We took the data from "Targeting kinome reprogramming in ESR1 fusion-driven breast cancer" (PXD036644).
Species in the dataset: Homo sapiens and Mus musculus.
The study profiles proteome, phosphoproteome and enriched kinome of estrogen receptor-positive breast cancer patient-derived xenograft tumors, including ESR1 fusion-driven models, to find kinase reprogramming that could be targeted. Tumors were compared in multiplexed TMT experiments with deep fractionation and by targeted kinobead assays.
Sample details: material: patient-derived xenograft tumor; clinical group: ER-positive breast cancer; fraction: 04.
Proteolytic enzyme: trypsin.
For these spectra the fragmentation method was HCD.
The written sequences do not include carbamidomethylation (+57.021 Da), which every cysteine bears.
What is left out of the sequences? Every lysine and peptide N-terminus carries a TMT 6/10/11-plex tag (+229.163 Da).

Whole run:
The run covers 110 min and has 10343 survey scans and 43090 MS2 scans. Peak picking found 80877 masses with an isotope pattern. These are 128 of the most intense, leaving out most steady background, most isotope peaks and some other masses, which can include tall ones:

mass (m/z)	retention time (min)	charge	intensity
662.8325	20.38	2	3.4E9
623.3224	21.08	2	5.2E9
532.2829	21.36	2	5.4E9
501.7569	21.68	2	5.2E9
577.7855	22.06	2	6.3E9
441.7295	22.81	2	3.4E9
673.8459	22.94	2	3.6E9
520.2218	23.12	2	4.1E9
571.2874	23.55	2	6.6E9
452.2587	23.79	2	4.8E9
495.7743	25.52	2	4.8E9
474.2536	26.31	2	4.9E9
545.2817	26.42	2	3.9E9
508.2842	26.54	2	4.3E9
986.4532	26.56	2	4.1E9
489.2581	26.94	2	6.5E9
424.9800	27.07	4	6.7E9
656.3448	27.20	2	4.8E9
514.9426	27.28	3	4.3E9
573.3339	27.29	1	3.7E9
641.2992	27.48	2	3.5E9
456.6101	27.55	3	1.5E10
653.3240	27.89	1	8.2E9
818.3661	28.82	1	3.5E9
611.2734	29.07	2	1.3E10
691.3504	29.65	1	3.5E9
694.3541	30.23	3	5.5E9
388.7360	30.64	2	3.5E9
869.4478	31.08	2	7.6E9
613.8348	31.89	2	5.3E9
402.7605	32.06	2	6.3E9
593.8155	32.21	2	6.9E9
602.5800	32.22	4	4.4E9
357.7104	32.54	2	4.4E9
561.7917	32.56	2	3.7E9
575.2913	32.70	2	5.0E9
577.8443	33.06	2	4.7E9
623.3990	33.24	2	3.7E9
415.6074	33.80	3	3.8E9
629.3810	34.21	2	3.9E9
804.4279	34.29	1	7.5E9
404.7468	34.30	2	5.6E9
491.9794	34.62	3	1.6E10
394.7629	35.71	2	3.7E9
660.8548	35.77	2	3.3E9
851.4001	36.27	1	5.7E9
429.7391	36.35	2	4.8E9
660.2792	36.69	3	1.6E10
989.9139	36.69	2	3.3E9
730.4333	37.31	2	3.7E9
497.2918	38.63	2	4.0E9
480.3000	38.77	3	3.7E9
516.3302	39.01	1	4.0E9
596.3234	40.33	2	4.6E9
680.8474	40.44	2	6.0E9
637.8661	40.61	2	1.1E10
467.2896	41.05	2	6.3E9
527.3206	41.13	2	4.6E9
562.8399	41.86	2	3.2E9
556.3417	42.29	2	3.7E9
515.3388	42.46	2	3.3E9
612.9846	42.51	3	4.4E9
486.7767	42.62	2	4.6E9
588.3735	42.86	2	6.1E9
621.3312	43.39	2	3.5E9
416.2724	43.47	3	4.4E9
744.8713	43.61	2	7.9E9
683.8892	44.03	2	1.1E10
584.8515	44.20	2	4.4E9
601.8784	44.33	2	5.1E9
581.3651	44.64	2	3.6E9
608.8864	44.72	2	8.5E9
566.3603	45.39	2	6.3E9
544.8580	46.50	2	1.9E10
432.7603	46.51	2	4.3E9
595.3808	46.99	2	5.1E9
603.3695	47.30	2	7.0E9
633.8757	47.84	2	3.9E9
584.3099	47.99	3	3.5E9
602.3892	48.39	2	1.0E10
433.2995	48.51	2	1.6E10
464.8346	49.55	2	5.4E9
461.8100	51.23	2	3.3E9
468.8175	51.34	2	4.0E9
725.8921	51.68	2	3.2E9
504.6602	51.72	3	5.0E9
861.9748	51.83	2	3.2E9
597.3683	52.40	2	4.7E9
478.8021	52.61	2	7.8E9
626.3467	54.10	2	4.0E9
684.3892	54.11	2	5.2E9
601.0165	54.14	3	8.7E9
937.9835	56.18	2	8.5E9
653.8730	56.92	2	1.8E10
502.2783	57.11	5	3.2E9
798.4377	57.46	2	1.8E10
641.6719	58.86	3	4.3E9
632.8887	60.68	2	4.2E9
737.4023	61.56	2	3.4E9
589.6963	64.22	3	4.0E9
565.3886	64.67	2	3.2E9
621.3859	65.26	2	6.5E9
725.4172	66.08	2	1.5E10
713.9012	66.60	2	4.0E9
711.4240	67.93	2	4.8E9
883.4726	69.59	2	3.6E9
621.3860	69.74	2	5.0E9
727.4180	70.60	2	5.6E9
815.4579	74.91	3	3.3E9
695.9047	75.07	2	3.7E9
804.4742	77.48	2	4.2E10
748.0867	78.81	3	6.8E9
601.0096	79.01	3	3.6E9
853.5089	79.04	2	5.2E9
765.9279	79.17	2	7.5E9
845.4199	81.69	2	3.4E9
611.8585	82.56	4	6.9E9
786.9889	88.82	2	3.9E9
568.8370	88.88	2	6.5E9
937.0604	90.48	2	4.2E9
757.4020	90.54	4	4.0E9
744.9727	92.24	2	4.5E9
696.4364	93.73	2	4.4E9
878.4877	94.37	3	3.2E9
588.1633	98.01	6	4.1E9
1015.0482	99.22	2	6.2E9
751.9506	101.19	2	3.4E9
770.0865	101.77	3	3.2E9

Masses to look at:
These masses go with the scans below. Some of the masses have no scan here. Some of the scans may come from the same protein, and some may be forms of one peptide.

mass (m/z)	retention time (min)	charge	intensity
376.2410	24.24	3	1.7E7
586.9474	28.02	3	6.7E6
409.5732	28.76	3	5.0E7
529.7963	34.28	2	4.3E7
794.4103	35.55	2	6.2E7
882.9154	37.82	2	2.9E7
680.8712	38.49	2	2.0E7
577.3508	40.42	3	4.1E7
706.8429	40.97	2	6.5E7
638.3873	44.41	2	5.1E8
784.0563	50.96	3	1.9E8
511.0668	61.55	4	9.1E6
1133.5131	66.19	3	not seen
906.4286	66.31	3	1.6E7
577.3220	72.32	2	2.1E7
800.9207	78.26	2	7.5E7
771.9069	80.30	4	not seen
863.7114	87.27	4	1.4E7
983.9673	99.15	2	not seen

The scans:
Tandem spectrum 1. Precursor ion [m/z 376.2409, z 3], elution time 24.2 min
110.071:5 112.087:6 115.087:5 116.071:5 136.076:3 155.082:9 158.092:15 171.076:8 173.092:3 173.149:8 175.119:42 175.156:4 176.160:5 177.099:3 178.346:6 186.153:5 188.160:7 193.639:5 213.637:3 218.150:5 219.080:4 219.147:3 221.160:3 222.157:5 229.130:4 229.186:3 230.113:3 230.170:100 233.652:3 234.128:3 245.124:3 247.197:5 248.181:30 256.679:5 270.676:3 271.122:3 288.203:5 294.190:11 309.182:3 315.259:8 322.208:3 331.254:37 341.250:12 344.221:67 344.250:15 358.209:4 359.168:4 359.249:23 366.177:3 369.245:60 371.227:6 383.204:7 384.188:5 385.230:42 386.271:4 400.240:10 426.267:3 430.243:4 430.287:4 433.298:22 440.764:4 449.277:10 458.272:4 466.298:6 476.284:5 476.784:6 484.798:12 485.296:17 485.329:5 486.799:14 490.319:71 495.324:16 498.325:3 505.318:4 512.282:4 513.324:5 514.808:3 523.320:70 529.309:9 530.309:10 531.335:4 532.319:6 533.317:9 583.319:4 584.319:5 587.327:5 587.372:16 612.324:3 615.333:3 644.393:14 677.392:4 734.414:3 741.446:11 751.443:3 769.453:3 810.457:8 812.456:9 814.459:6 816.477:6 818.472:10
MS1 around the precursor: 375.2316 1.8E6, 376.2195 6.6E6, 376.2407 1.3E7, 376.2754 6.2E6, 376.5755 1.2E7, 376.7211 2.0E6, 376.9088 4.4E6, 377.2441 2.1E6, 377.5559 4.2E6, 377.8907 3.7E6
What each peak is:
112.09,imm(R-NH3)
193.64,b1²⁺
230.17,intact tag
233.65,b2-NH3²⁺
270.68,b3²⁺
294.19,y4²⁺
359.25,y1-NH3
366.18,PGPGG internal
371.23,y6²⁺
386.27,b1
433.30,y2
466.30,b2-NH3
490.32,y3
523.32,b3-NH3
587.37,y4
644.39,y5
677.39,b5-NH3
734.41,b6-NH3
741.45,y6
751.44,b6
Possible sequences: {"RPGPGGK": 0.99}

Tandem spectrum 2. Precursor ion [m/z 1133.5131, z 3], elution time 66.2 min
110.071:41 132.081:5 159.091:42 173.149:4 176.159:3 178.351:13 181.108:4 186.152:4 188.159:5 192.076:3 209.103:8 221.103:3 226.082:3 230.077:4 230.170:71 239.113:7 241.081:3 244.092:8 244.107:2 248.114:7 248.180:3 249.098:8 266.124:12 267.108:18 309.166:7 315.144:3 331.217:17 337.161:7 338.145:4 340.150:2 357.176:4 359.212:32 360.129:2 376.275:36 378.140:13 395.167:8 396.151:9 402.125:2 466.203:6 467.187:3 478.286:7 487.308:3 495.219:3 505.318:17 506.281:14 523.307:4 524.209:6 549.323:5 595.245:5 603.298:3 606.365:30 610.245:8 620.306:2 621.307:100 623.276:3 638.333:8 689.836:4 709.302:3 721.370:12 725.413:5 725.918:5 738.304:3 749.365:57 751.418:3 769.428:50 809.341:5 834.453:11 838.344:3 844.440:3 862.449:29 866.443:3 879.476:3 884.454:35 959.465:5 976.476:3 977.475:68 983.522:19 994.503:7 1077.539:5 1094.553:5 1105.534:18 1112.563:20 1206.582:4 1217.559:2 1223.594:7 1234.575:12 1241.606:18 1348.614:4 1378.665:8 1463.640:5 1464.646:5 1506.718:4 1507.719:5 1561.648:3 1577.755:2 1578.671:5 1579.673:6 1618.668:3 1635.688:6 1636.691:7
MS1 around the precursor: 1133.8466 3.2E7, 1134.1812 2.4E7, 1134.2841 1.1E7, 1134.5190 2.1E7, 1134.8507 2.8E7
What each peak is:
110.07,imm(H)
159.09,imm(W)
181.11,AH-CO internal
209.10,AH internal
230.08,ND internal
230.17,intact tag
239.11,HE-CO internal
244.09,DQ internal
244.11,GW internal
249.10,HE-H2O internal
266.12,GAH internal
267.11,HE internal
315.14,GWA internal
331.22,a1
337.16,AGAH internal
338.15,AHE internal
357.18,DQL internal
359.21,b1
376.28,y1
378.14,HEE-H2O internal
395.17,GAHE internal
396.15,HEE internal
402.13,NDDG internal
467.19,AHEE internal
478.29,a2
487.31,y2-H2O
495.22,HEEV internal
505.32,y2
506.28,b2
603.30,b3-H2O
606.37,y3
621.31,b3
689.84,y9²⁺
721.37,a4
749.37,b4
751.42,y4-H2O
769.43,y4
834.45,a5
844.44,b5-H2O
862.45,b5
866.44,y5-H2O
884.45,y5
959.47,b6-H2O
977.48,b6
983.52,y6
1077.54,a7
1094.55,y7-H2O
1105.53,b7
1112.56,y7
1206.58,a8
1217.56,b8-NH3
1223.59,y8-H2O
1234.58,b8
1241.61,y8
1348.61,b9
1378.67,y9
1463.64,b10
1464.65,b10 isotope
1506.72,y11
1507.72,y11 isotope
1561.65,b11-NH3
1577.76,y12
1578.67,b11
1579.67,b11 isotope
1618.67,b12-NH3
1635.69,b12
1636.69,b12 isotope
Possible sequences: {"EFDQLDQENDDGWAGAHEEVDYTEK": 0.99}

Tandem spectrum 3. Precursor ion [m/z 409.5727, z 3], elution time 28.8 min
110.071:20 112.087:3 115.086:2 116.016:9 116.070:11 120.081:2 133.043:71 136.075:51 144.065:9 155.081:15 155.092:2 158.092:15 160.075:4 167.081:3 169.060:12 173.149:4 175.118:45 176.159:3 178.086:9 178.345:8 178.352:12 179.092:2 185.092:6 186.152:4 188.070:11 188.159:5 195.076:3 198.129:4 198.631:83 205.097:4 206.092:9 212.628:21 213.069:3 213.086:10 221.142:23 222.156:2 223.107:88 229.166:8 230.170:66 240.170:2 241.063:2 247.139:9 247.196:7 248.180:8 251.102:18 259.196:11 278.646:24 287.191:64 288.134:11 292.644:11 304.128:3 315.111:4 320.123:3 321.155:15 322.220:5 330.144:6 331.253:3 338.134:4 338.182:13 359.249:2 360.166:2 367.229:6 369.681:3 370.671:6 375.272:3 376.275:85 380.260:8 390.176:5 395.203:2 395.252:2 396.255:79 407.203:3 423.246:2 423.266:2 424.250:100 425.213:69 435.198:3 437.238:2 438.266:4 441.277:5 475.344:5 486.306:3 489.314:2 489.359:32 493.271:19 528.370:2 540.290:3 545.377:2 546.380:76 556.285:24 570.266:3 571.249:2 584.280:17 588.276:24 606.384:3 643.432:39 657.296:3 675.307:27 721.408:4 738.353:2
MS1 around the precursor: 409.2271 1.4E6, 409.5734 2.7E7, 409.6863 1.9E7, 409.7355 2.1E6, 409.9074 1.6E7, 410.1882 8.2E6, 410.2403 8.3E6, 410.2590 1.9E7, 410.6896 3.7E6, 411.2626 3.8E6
What each peak is:
110.07,imm(H)
133.04,imm(C(cam))
212.63,b2²⁺
230.17,intact tag
259.20,a1
287.19,b1
292.64,b3²⁺
315.11,CPG internal
322.22,y4²⁺
359.25,y1-NH3
369.68,b5²⁺
376.28,y1
396.26,a2
424.25,b2
489.36,y2
528.37,y3-H2O
546.38,y3
556.29,a3
584.28,b3
643.43,y4
738.35,b5
Possible sequences: {"GHCPGLK": 0.98}

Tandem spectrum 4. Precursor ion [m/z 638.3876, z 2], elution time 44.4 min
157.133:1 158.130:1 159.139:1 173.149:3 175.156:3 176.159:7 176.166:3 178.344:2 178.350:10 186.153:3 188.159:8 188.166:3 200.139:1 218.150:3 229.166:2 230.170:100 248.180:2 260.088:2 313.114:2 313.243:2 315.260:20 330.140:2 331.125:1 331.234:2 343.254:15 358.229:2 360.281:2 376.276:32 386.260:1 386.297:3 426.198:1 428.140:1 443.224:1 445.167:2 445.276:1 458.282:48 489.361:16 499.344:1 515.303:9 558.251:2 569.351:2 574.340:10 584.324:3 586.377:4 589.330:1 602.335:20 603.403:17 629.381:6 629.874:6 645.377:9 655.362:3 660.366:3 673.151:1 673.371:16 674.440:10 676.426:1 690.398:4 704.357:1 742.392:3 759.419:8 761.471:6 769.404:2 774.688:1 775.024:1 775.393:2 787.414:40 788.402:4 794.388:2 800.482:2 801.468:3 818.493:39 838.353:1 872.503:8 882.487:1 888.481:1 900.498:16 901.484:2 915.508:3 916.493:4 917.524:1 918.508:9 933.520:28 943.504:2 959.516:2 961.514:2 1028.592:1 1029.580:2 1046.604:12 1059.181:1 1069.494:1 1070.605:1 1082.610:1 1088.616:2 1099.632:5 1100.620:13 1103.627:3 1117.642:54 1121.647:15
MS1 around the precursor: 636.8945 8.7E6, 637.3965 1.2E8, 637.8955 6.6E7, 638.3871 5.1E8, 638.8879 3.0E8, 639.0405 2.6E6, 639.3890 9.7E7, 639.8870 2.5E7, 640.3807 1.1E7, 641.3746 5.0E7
What each peak is:
230.17,intact tag
260.09,DGS internal
315.26,a1
330.14,GSAN internal
331.13,DGSA internal
343.25,b1
376.28,y1
458.28,b2
489.36,y2
515.30,b3
574.34,a4
584.32,b4-H2O
586.38,y3-NH3
602.34,b4
603.40,y3
629.38,prec-H2O²⁺
629.87,prec-NH3²⁺
645.38,a5
655.36,b5-H2O
673.37,b5
674.44,y4
759.42,a6
761.47,y5
769.40,b6-H2O
787.41,b6
800.48,y6-H2O
801.47,y6-NH3
818.49,y6
872.50,a7
882.49,b7-H2O
900.50,b7
915.51,y7-H2O
916.49,y7-NH3
933.52,y7
Possible sequences: {"IDGSANLK": 0.99}

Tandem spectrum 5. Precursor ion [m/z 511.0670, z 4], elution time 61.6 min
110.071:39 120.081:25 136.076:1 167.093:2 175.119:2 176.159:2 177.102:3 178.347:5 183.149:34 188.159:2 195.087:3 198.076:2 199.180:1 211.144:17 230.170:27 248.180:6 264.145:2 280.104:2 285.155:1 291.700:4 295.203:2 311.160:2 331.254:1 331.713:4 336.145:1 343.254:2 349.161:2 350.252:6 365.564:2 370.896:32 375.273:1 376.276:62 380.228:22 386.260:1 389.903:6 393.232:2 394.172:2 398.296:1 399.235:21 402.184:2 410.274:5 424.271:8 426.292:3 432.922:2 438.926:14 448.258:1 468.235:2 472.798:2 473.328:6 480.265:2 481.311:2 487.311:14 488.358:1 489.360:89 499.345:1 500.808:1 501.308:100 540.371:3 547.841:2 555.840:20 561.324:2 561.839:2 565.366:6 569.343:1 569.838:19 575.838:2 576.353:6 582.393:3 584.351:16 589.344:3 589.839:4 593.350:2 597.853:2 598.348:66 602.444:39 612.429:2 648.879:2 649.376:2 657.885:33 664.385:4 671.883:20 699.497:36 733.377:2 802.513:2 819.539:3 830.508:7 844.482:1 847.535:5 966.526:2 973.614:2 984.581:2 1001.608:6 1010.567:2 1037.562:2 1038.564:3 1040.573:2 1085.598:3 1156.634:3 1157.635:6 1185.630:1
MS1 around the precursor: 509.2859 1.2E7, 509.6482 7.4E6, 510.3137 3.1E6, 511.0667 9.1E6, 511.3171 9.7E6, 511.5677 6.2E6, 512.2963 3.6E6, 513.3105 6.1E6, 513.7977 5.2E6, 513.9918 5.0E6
What each peak is:
110.07,imm(H)
120.08,imm(F)
167.09,GH-CO internal
183.15,PL-CO internal
195.09,GH internal
211.14,PL internal
230.17,intact tag
291.70,b3²⁺
331.71,b4-NH3²⁺
349.16,PGHG internal
350.25,y4²⁺
376.28,y1
380.23,b9³⁺
398.30,a2
399.24,b10³⁺
424.27,b6²⁺
426.29,b2
448.26,b11³⁺
472.80,b7²⁺
489.36,y2
501.31,b8²⁺
561.32,b9-NH3²⁺
565.37,b3-NH3
569.84,b9²⁺
582.39,b3
589.34,b10-H2O²⁺
589.84,b10-NH3²⁺
598.35,b10²⁺
602.44,y3
671.88,b11²⁺
699.50,y4
819.54,a6
830.51,b6-NH3
847.54,b6
973.61,a8
984.58,b8-NH3
1001.61,b8
Possible sequences: {"PVRPPAPGHGFPLIK": 0.99}

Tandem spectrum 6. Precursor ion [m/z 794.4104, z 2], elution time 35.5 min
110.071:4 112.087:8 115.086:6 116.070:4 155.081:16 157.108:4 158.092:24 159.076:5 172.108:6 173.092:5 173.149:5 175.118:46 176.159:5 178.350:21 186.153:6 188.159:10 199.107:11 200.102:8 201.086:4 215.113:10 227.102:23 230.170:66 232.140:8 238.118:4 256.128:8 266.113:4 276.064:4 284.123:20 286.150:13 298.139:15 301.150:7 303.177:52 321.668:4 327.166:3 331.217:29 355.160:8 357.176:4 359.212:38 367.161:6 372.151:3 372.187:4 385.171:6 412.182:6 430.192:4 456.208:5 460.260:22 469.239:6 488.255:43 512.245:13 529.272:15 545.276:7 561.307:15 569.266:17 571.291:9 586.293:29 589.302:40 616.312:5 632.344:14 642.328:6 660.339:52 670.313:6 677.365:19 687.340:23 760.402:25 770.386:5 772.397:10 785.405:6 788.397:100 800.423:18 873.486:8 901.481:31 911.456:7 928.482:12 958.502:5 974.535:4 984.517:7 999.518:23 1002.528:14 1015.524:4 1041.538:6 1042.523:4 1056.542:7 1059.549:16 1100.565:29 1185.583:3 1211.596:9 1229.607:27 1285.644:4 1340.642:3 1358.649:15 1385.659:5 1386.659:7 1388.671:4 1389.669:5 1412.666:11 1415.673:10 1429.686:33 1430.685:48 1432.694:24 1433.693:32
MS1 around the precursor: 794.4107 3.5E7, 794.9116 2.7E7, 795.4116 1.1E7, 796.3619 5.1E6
What each peak is:
112.09,imm(R-NH3)
155.08,GP internal
157.11,y1-H2O
158.09,y1-NH3
159.08,TG internal
172.11,AQ-CO internal
173.09,TA internal
175.12,y1
199.11,PE-CO internal
200.10,AQ internal
201.09,EA internal
215.11,y2-NH3
227.10,PE internal
230.17,intact tag
232.14,y2
238.12,TGP-H2O internal
256.13,TGP internal
266.11,GPE-H2O internal
284.12,GPE internal
286.15,y3-NH3
298.14,PEA internal
301.15,TAQ internal
303.18,y3
331.22,a1
355.16,GPEA internal
359.21,b1
385.17,TGPE internal
430.19,ETAQ internal
460.26,a2
488.26,b2
512.25,y5-NH3
529.27,y5
561.31,a3
569.27,y6-NH3
571.29,b3-H2O
586.29,y6
589.30,b3
632.34,a4
642.33,b4-H2O
660.34,b4
670.31,y7-NH3
687.34,y7
760.40,a5
770.39,b5-H2O
785.41,prec-H2O²⁺
788.40,b5
800.42,y8
873.49,a6
901.48,b6
911.46,y9-NH3
928.48,y9
974.54,a7
984.52,b7-H2O
999.52,y10
1002.53,b7
1041.54,b8-H2O
1042.52,b8-NH3
1059.55,b8
1100.57,y11
1211.60,y12-H2O
1229.61,y12
1285.64,b10
Possible sequences: {"EETAQLTGPEAGR": 0.99}

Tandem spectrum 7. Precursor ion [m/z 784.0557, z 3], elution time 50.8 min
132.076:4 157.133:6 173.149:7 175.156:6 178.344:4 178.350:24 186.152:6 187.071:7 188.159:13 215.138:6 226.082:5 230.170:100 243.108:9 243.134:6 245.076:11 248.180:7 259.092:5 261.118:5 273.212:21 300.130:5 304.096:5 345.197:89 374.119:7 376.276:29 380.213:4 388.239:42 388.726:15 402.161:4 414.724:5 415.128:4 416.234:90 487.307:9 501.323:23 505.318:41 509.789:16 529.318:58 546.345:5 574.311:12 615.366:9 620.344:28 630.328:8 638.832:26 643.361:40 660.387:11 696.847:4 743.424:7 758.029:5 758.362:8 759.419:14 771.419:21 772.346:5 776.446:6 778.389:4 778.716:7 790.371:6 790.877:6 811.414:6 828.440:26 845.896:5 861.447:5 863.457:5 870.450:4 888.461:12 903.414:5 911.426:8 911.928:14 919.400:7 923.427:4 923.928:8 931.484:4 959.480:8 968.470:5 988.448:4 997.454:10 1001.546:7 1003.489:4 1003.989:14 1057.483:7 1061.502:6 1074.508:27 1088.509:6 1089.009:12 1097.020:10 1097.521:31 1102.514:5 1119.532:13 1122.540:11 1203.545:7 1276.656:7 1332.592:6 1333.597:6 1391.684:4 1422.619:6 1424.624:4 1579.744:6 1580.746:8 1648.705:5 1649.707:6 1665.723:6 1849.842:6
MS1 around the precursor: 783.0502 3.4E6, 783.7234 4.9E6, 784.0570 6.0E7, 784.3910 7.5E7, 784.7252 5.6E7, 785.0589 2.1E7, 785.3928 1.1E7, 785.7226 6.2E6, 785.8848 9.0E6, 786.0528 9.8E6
What each peak is:
215.14,EL-CO internal
230.17,intact tag
243.11,NQ internal
243.13,EL internal
245.08,DE internal
259.09,EE internal
300.13,NQG internal
304.10,GMD internal
345.20,b1
374.12,DEE internal
376.28,y1
380.21,y4-NH3²⁺
388.24,a2
388.73,y4²⁺
416.23,b2
487.31,y2-H2O
501.32,a3
505.32,y2
509.79,y6²⁺
529.32,b3
574.31,y7²⁺
615.37,a4
620.34,y3
638.83,y8²⁺
643.36,b4
743.42,a5
759.42,y4-NH3
771.42,b5
776.45,y4
778.39,prec-NH3³⁺
778.72,prec-NH3³⁺ isotope
790.37,y11²⁺
790.88,y11²⁺ isotope
811.41,b6-NH3
828.44,b6
845.90,y12-NH3²⁺
888.46,y5-NH3
911.43,y13²⁺
911.93,y13²⁺ isotope
923.43,b14²⁺
923.93,b14²⁺ isotope
931.48,a7
959.48,b7
1001.55,y6-NH3
1003.49,y15²⁺
1057.48,b8-NH3
1074.51,b8
1203.55,b9
1276.66,y8
1332.59,b10
1333.60,b10 isotope
1391.68,y9
1579.74,y11
1580.75,y11 isotope
Possible sequences: {"DAINQGMDEELERDEK": 0.99}

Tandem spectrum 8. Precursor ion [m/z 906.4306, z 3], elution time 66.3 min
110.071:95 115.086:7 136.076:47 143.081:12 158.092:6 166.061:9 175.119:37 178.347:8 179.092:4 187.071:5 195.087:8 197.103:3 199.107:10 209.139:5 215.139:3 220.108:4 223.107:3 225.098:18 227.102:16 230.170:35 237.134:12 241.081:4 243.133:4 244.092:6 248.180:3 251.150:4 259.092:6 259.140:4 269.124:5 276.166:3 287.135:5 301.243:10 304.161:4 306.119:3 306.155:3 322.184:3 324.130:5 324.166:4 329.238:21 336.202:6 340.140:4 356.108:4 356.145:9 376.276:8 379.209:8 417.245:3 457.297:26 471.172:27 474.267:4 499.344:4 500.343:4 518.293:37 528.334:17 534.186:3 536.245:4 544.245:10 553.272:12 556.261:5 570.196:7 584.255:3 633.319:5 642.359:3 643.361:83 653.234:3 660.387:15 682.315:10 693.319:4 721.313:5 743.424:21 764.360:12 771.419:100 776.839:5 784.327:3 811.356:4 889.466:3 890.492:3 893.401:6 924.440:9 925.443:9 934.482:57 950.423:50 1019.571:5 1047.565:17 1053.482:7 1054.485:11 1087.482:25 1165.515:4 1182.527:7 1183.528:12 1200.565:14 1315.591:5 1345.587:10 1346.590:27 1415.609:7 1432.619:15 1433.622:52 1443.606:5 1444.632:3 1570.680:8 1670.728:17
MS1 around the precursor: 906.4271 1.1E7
What each peak is:
110.07,imm(H)
136.08,imm(Y)
158.09,y1-NH3
175.12,y1
187.07,AD internal
195.09,HG internal
199.11,PE-CO internal
215.14,TI internal
227.10,PE internal
230.17,intact tag
241.08,EE-H2O internal
243.13,IE internal
244.09,DQ internal
251.15,IH internal
259.09,EE internal
287.14,y2-NH3
301.24,a1
304.16,y2
306.12,HGE-H2O internal
324.13,HGE internal
329.24,b1
356.15,PEE internal
417.25,y3
457.30,b2
471.17,PEED internal
500.34,a3
518.29,y4
528.33,b3
544.25,y9²⁺
584.26,PEEDI internal
633.32,y5
643.36,b4
721.31,PEEDIH internal
743.42,a5
764.36,y6
771.42,b5
893.40,y7
934.48,b6
950.42,y8
1019.57,a7
1047.57,b7
1087.48,y9
1200.57,y10
1315.59,y11
1444.63,y12
1670.73,y14
Possible sequences: {"VQADQYIPEEDIHGEMDTIER": 0.99}

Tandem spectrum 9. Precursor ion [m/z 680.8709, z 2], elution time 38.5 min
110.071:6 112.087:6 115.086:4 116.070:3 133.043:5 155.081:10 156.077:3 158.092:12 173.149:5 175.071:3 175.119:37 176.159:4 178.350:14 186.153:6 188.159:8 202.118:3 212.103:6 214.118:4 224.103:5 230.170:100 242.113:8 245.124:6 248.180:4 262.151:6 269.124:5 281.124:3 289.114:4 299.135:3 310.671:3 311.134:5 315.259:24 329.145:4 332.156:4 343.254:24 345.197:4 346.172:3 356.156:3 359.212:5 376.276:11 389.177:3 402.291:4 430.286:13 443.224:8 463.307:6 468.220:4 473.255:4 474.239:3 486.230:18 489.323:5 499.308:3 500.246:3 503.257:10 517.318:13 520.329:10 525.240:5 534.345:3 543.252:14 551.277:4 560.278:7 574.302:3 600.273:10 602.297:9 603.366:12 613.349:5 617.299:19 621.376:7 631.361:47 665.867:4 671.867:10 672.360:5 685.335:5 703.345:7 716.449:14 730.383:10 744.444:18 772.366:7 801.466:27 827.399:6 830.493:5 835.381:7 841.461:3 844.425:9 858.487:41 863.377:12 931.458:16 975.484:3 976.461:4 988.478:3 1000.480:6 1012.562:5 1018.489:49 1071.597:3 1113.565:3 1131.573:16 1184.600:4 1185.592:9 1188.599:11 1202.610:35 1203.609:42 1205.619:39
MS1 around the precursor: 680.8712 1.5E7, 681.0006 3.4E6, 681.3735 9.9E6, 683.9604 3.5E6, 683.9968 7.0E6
What each peak is:
112.09,imm(R-NH3)
155.08,GP internal
158.09,y1-NH3
175.07,SS internal
175.12,y1
212.10,GGP internal
224.10,PGS-H2O internal
230.17,intact tag
242.11,PGS internal
245.12,y2-NH3
262.15,y2
269.12,GGPG internal
289.11,SSN internal
299.14,GPGS internal
315.26,a1
329.15,PGSS internal
332.16,y3-NH3
343.25,b1
389.18,y4-NH3
402.29,a2
430.29,b2
486.23,y5-NH3
489.32,a3
499.31,b3-H2O
503.26,y5
517.32,b3
543.25,y6-NH3
560.28,y6
600.27,y7-NH3
603.37,a4
613.35,b4-H2O
617.30,y7
631.36,b4
671.87,prec-H2O²⁺
672.36,prec-NH3²⁺
716.45,a5
730.38,y8
744.44,b5
801.47,b6
827.40,y9-NH3
830.49,a7
841.46,b7-NH3
844.43,y9
858.49,b7
931.46,y10
1000.48,y11-H2O
1012.56,b9
1018.49,y11
Possible sequences: {"LSSNLGGPGSSR": 0.99}

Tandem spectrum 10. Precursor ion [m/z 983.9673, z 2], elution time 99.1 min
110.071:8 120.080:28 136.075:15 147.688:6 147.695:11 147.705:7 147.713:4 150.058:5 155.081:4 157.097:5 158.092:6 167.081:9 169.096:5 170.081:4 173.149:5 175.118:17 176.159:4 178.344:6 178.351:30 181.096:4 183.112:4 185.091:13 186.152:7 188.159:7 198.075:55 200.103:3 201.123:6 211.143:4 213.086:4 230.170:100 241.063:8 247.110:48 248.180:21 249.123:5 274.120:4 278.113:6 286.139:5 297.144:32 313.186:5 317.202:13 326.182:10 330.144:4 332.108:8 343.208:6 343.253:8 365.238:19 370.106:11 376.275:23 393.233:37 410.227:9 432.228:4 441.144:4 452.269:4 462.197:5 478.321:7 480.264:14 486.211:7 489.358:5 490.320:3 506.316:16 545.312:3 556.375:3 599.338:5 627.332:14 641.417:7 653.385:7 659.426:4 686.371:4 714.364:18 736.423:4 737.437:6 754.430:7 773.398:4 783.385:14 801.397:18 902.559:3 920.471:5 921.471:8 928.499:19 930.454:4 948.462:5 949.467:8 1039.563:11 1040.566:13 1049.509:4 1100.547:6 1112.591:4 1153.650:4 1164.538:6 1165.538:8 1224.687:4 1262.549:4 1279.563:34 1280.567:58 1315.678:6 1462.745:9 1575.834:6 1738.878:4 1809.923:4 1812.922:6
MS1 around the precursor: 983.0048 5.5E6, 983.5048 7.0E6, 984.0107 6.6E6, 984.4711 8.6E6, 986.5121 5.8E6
What each peak is:
120.08,imm(F)
136.08,imm(Y)
150.06,y1
230.17,intact tag
247.11,y2
317.20,b1
332.11,TDD internal
452.27,a2
462.20,y4
480.26,b2
599.34,a3
627.33,b3
686.37,a4
714.36,b4
773.40,a5
783.39,b5-H2O
801.40,b5
920.47,a6
930.45,b6-H2O
948.46,b6
1049.51,b7
1164.54,b8
1165.54,b8 isotope
1279.56,b9
Possible sequences: {"SYFSSFTDDIISQPM": 0.99}

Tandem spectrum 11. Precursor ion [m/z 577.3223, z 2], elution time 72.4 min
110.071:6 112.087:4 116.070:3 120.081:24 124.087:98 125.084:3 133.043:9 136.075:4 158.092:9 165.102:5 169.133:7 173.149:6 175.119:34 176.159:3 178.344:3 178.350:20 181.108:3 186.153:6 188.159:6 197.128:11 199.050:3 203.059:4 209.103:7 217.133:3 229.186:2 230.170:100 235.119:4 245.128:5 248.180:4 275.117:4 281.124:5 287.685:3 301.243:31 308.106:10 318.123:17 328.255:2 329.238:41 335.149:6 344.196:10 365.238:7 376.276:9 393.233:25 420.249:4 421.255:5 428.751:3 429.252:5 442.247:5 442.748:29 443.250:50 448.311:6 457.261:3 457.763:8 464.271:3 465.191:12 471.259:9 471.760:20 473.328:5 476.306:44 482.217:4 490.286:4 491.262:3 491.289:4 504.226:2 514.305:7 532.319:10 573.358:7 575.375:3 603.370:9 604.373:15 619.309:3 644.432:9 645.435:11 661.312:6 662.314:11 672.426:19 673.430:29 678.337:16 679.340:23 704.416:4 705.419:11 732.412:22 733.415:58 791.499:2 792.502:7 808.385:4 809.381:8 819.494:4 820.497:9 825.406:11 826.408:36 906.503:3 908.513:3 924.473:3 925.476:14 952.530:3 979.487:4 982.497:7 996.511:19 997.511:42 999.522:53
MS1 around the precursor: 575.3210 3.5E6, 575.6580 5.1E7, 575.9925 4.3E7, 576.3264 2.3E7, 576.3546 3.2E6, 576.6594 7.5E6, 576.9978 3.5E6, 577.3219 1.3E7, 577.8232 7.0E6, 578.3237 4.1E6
What each peak is:
112.09,imm(R-NH3)
120.08,imm(F)
133.04,imm(C(cam))
158.09,y1-NH3
175.12,y1
230.17,intact tag
301.24,a1
318.12,y2-NH3
329.24,b1
335.15,y2
344.20,FPV internal
448.31,a2
465.19,y3-NH3
476.31,b2
482.22,y3
491.26,FPVF internal
504.23,PVFC internal
573.36,b3
644.43,a4
661.31,y5-NH3
672.43,b4
678.34,y5
791.50,a5
808.39,y6-NH3
819.49,b5
825.41,y6
Possible sequences: {"VFPVFCR": 0.99}

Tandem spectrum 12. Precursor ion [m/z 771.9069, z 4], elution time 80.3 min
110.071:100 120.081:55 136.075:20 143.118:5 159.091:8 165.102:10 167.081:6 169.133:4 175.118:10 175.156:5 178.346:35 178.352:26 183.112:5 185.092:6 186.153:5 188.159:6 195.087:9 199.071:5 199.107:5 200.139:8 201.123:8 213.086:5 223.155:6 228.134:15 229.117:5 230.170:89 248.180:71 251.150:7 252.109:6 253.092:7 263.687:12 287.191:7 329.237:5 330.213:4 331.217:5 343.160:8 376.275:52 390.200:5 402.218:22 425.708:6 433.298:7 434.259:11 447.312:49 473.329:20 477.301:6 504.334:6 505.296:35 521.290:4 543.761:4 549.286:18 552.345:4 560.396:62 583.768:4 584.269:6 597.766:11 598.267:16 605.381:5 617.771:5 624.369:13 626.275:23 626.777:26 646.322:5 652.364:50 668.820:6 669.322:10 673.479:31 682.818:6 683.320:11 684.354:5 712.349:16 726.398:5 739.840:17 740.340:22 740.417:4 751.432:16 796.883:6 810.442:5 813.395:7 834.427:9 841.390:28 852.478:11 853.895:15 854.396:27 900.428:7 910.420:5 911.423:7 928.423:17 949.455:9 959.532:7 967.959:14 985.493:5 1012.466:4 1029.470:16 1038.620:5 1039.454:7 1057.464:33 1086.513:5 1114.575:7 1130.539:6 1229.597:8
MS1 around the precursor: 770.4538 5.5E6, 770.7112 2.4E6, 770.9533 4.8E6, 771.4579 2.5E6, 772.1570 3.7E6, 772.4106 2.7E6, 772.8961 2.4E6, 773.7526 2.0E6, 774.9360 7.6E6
What each peak is:
110.07,imm(H)
120.08,imm(F)
136.08,imm(Y)
195.09,HG internal
200.14,IN-CO internal
201.12,ID-CO internal
223.16,HL-CO internal
228.13,IN internal
229.12,ID internal
230.17,intact tag
251.15,HL internal
252.11,NH internal
287.19,b1
343.16,NID internal
376.28,y1
402.22,b2
447.31,y2
521.29,a3
549.29,b3
560.40,y3
597.77,b8²⁺
598.27,b8²⁺ isotope
626.28,b9²⁺
626.78,b9²⁺ isotope
673.48,y4
682.82,b10²⁺
684.35,a4
712.35,b4
739.84,b11²⁺
740.34,b11²⁺ isotope
813.40,a5
841.39,b5
852.48,y13-NH3²⁺
853.90,b13²⁺
854.40,b13²⁺ isotope
900.43,a6
910.42,b6-H2O
928.42,b6
1029.47,a7
1038.62,y7
1039.45,b7-H2O
1057.46,b7
Possible sequences: {"GDFYESEHGINIDLNINNHLIAK": 0.99}

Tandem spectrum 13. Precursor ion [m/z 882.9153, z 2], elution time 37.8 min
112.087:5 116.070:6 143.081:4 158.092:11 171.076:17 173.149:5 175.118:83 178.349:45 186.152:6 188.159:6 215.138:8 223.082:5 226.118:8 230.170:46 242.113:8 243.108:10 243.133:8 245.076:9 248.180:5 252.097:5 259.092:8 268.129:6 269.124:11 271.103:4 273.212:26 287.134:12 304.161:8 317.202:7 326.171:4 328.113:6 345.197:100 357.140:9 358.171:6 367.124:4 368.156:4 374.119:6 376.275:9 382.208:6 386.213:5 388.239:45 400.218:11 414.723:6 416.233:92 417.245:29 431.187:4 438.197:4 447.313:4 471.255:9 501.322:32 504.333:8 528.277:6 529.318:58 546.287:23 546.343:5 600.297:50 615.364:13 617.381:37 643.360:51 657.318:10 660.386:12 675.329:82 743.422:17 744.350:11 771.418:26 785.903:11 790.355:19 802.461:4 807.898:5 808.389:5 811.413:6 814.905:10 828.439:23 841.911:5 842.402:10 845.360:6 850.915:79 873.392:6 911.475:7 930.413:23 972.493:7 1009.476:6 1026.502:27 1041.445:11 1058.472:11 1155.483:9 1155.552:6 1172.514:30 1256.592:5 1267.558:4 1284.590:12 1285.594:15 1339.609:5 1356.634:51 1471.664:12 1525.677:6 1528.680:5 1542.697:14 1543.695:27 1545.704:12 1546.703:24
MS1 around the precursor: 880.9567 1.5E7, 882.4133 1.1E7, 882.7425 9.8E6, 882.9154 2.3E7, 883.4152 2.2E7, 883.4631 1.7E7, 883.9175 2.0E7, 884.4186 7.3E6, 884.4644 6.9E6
Relative to scan 7, this peptide measures about 585.33 Da lighter. Recurring here: scan 7's b1, b2, b3, b4, b5 and b6.
What each peak is:
112.09,imm(R-NH3)
158.09,y1-NH3
175.12,y1
215.14,EL-CO internal
230.17,intact tag
243.11,NQ internal
243.13,EL internal
245.08,DE internal
259.09,EE internal
287.13,y2-NH3
304.16,y2
317.20,a1
345.20,b1
374.12,DEE internal
388.24,a2
400.22,y3-NH3
416.23,b2
417.25,y3
501.32,a3
528.28,y4-H2O
529.32,b3
546.29,y4
615.36,a4
643.36,b4
657.32,y5-H2O
675.33,y5
743.42,a5
771.42,b5
790.36,y6
811.41,b6-NH3
828.44,b6
850.92,prec-CH4SO²⁺
873.39,y7-CH4SO
911.48,b7-CH4SO
930.41,y8-CH4SO
1026.50,b8-CH4SO
1058.47,y9-CH4SO
1155.55,b9-CH4SO
1172.51,y10-CH4SO
1284.59,b10-CH4SO
1285.59,y11-CH4SO
1356.63,y12-CH4SO
Possible sequences: {"DAINQGM(+15.99)DEELER": 0.99}

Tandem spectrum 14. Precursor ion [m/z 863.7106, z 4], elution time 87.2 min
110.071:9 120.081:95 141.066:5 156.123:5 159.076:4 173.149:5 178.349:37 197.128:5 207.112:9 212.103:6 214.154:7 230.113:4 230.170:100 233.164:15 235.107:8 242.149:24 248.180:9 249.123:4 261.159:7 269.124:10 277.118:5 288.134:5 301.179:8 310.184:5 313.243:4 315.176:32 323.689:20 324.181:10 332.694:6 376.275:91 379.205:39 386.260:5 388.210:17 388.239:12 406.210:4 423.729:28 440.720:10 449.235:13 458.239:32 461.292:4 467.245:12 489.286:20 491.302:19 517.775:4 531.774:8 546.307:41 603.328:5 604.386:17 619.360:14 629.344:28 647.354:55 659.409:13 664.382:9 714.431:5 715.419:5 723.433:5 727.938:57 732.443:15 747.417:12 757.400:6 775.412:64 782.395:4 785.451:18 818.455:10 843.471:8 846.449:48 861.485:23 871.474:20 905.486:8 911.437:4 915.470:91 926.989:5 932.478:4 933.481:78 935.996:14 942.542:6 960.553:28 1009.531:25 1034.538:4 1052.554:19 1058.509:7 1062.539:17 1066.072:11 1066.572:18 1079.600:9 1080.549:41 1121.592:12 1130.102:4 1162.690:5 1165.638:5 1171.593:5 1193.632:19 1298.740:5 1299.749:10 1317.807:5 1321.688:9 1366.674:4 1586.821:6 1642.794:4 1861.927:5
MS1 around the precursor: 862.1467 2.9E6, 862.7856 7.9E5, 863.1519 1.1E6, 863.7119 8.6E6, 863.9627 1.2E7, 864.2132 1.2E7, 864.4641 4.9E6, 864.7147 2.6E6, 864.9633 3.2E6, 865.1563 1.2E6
What each peak is:
110.07,imm(H)
120.08,imm(F)
141.07,TG-H2O internal
159.08,TG internal
207.11,SF-CO internal
212.10,TQ-H2O internal
214.15,LQ-CO internal
230.11,TQ internal
230.17,intact tag
233.16,FL-CO internal
235.11,SF internal
242.15,LQ internal
249.12,FE-CO internal
261.16,FL internal
277.12,FE internal
376.28,y1
388.24,b2
461.29,a3
489.29,b3
491.30,y2
546.31,b4
604.39,y3
619.36,a5
629.34,b5-H2O
647.35,b5
659.41,y7²⁺
714.43,y4-H2O
715.42,y4-NH3
723.43,HKVE internal
727.94,y8²⁺
732.44,y4
747.42,a6
757.40,b6-H2O
775.41,b6
785.45,y9²⁺
818.46,a7
843.47,y5-H2O
846.45,b7
861.49,y5
871.47,y11²⁺
905.49,a8
915.47,b8-H2O
926.99,y12-H2O²⁺
933.48,b8
936.00,y12²⁺
942.54,y6-H2O
960.55,y6
1009.53,y13²⁺
1052.55,a9
1062.54,b9-H2O
1066.07,y14²⁺
1066.57,y14²⁺ isotope
1080.55,b9
1121.59,y15-NH3²⁺
1130.10,y15²⁺
1165.64,a10
1193.63,b10
1317.81,y7
1321.69,b11
Possible sequences: {"GTTGTQASFLQLFEGDDHKVEQLDK": 0.99}

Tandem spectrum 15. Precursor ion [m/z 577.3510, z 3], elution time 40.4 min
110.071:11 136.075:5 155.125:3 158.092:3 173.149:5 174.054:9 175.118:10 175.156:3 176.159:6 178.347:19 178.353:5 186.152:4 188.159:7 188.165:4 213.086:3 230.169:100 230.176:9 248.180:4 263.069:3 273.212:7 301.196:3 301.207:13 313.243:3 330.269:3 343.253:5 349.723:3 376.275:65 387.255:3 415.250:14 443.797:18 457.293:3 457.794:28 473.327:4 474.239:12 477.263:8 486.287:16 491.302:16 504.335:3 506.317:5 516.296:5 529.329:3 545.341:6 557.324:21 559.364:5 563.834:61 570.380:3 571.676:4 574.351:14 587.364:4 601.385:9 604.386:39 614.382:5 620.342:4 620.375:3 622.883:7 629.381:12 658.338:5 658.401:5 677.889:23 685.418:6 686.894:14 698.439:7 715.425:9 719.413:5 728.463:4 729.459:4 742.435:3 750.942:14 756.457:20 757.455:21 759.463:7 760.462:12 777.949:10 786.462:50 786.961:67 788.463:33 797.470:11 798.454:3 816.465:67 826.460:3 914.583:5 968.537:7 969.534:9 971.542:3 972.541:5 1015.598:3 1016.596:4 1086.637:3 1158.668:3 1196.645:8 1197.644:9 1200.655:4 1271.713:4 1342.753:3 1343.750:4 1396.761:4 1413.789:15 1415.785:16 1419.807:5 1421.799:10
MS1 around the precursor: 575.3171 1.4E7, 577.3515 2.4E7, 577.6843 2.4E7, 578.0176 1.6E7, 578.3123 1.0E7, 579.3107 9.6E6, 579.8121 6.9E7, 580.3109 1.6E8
What each peak is:
230.17,intact tag
273.21,a1
301.21,b1
376.28,y1
387.26,a2
415.25,b2
457.79,b5²⁺
486.29,b3
491.30,y2
506.32,b6²⁺
529.33,a4
557.32,b4
563.83,b7²⁺
571.68,prec-NH3³⁺
587.36,y6²⁺
604.39,y3
614.38,NAAK internal
620.38,b8²⁺
622.88,y7²⁺
658.40,y8²⁺
677.89,b9²⁺
715.43,y9²⁺
719.41,y4
798.45,y5-H2O
816.47,y5
914.58,b5
Possible sequences: {"ANAAKPDLDK": 0.99}

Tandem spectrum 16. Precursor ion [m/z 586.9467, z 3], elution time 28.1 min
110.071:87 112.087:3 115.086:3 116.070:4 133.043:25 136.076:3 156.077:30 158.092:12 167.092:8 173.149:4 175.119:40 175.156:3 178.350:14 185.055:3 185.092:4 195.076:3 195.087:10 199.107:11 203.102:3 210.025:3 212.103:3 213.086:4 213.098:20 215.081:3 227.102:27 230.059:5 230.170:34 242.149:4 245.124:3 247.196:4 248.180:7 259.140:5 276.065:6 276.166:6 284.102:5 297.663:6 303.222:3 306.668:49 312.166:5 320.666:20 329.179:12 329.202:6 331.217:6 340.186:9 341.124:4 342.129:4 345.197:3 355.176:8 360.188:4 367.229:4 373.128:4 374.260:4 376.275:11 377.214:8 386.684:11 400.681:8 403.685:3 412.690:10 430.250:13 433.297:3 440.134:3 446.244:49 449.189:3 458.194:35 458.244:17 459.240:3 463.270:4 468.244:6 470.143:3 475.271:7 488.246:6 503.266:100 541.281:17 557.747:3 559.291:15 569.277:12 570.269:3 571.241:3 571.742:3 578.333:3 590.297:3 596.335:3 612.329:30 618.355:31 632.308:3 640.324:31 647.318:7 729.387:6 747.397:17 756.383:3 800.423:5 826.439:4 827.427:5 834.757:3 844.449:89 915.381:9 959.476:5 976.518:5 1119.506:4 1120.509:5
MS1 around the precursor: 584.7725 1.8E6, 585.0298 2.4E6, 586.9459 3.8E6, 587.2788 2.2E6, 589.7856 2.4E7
What each peak is:
110.07,imm(H)
112.09,imm(R-NH3)
133.04,imm(C(cam))
158.09,y1-NH3
167.09,GH-CO internal
175.12,y1
185.09,DP-CO internal
195.09,GH internal
199.11,PE-CO internal
203.10,TT internal
213.09,DP internal
227.10,PE internal
230.17,intact tag
242.15,IQ internal
259.14,y2-NH3
276.07,CD internal
276.17,y2
303.22,a1
320.67,b4²⁺
331.22,b1
340.19,PEI internal
342.13,DPE internal
360.19,y3-NH3
377.21,y3
400.68,b5²⁺
446.24,b2
449.19,b6-H2O²⁺
458.19,b6²⁺
468.24,PEIQ internal
470.14,N(+0.98)GHC internal
475.27,a3
488.25,y4-NH3
503.27,b3
571.24,b8²⁺
571.74,b8²⁺ isotope
612.33,a4
618.36,y5
640.32,b4
729.39,y6-H2O
747.40,y6
826.44,y7-H2O
827.43,y7-NH3
844.45,y7
915.38,b6
959.48,y8
1119.51,y9
1120.51,y9 isotope
Possible sequences: {"TN(+0.98)GHCDPEIQTTR": 0.99}

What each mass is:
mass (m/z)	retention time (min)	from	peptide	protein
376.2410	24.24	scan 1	RPGPGGK	PRRC2A
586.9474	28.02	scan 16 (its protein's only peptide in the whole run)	TN(+0.98)GHCDPEIQTTR	CTTNBP2NL (rests on one peptide)
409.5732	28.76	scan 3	GHCPGLK	PDHB
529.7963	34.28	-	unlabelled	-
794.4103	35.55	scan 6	EETAQLTGPEAGR	PRRC2A
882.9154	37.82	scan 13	DAINQGM(+15.99)DEELER	PDHB
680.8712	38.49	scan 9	LSSNLGGPGSSR	PRRC2A
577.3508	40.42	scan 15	ANAAKPDLDK	TOMM70
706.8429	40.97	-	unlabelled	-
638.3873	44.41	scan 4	IDGSANLK	ATP1B3
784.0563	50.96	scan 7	DAINQGMDEELERDEK	PDHB
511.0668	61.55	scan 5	PVRPPAPGHGFPLIK	MICALL1
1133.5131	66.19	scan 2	EFDQLDQENDDGWAGAHEEVDYTEK	PRRC2A
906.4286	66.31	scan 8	VQADQYIPEEDIHGEMDTIER	MICALL1
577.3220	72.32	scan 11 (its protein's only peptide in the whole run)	VFPVFCR	ZMYND10 (rests on one peptide)
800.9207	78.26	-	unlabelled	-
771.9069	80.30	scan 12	GDFYESEHGINIDLNINNHLIAK	SON
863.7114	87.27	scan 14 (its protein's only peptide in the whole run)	GTTGTQASFLQLFEGDDHKVEQLDK	ADSL (rests on one peptide)
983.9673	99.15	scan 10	SYFSSFTDDIISQPM	TOMM70

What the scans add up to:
- Scans 1, 2, 6 and 9: 4 peptides of Protein PRRC2A (PRRC2A, P48634, Homo sapiens). These scans cover residues 314-338, 888-900, 1398-1404 and 2064-2075 of its 2157 residues.
- Scans 3, 7 and 13: 3 peptides of Pyruvate dehydrogenase E1 component subunit beta, mitochondrial (PDHB, P11177, Homo sapiens). These scans cover residues 37-52 and 167-173 of its 359 residues.
- Scans 5 and 8: 2 peptides of MICAL-like protein 1 (MICALL1, Q8N3F8, Homo sapiens). These scans cover residues 656-670 and 673-693 of its 863 residues.
- Scans 10 and 15: 2 peptides of Mitochondrial import receptor subunit TOM70 (TOMM70, O94826, Homo sapiens). These scans cover residues 259-273 and 345-354 of its 608 residues.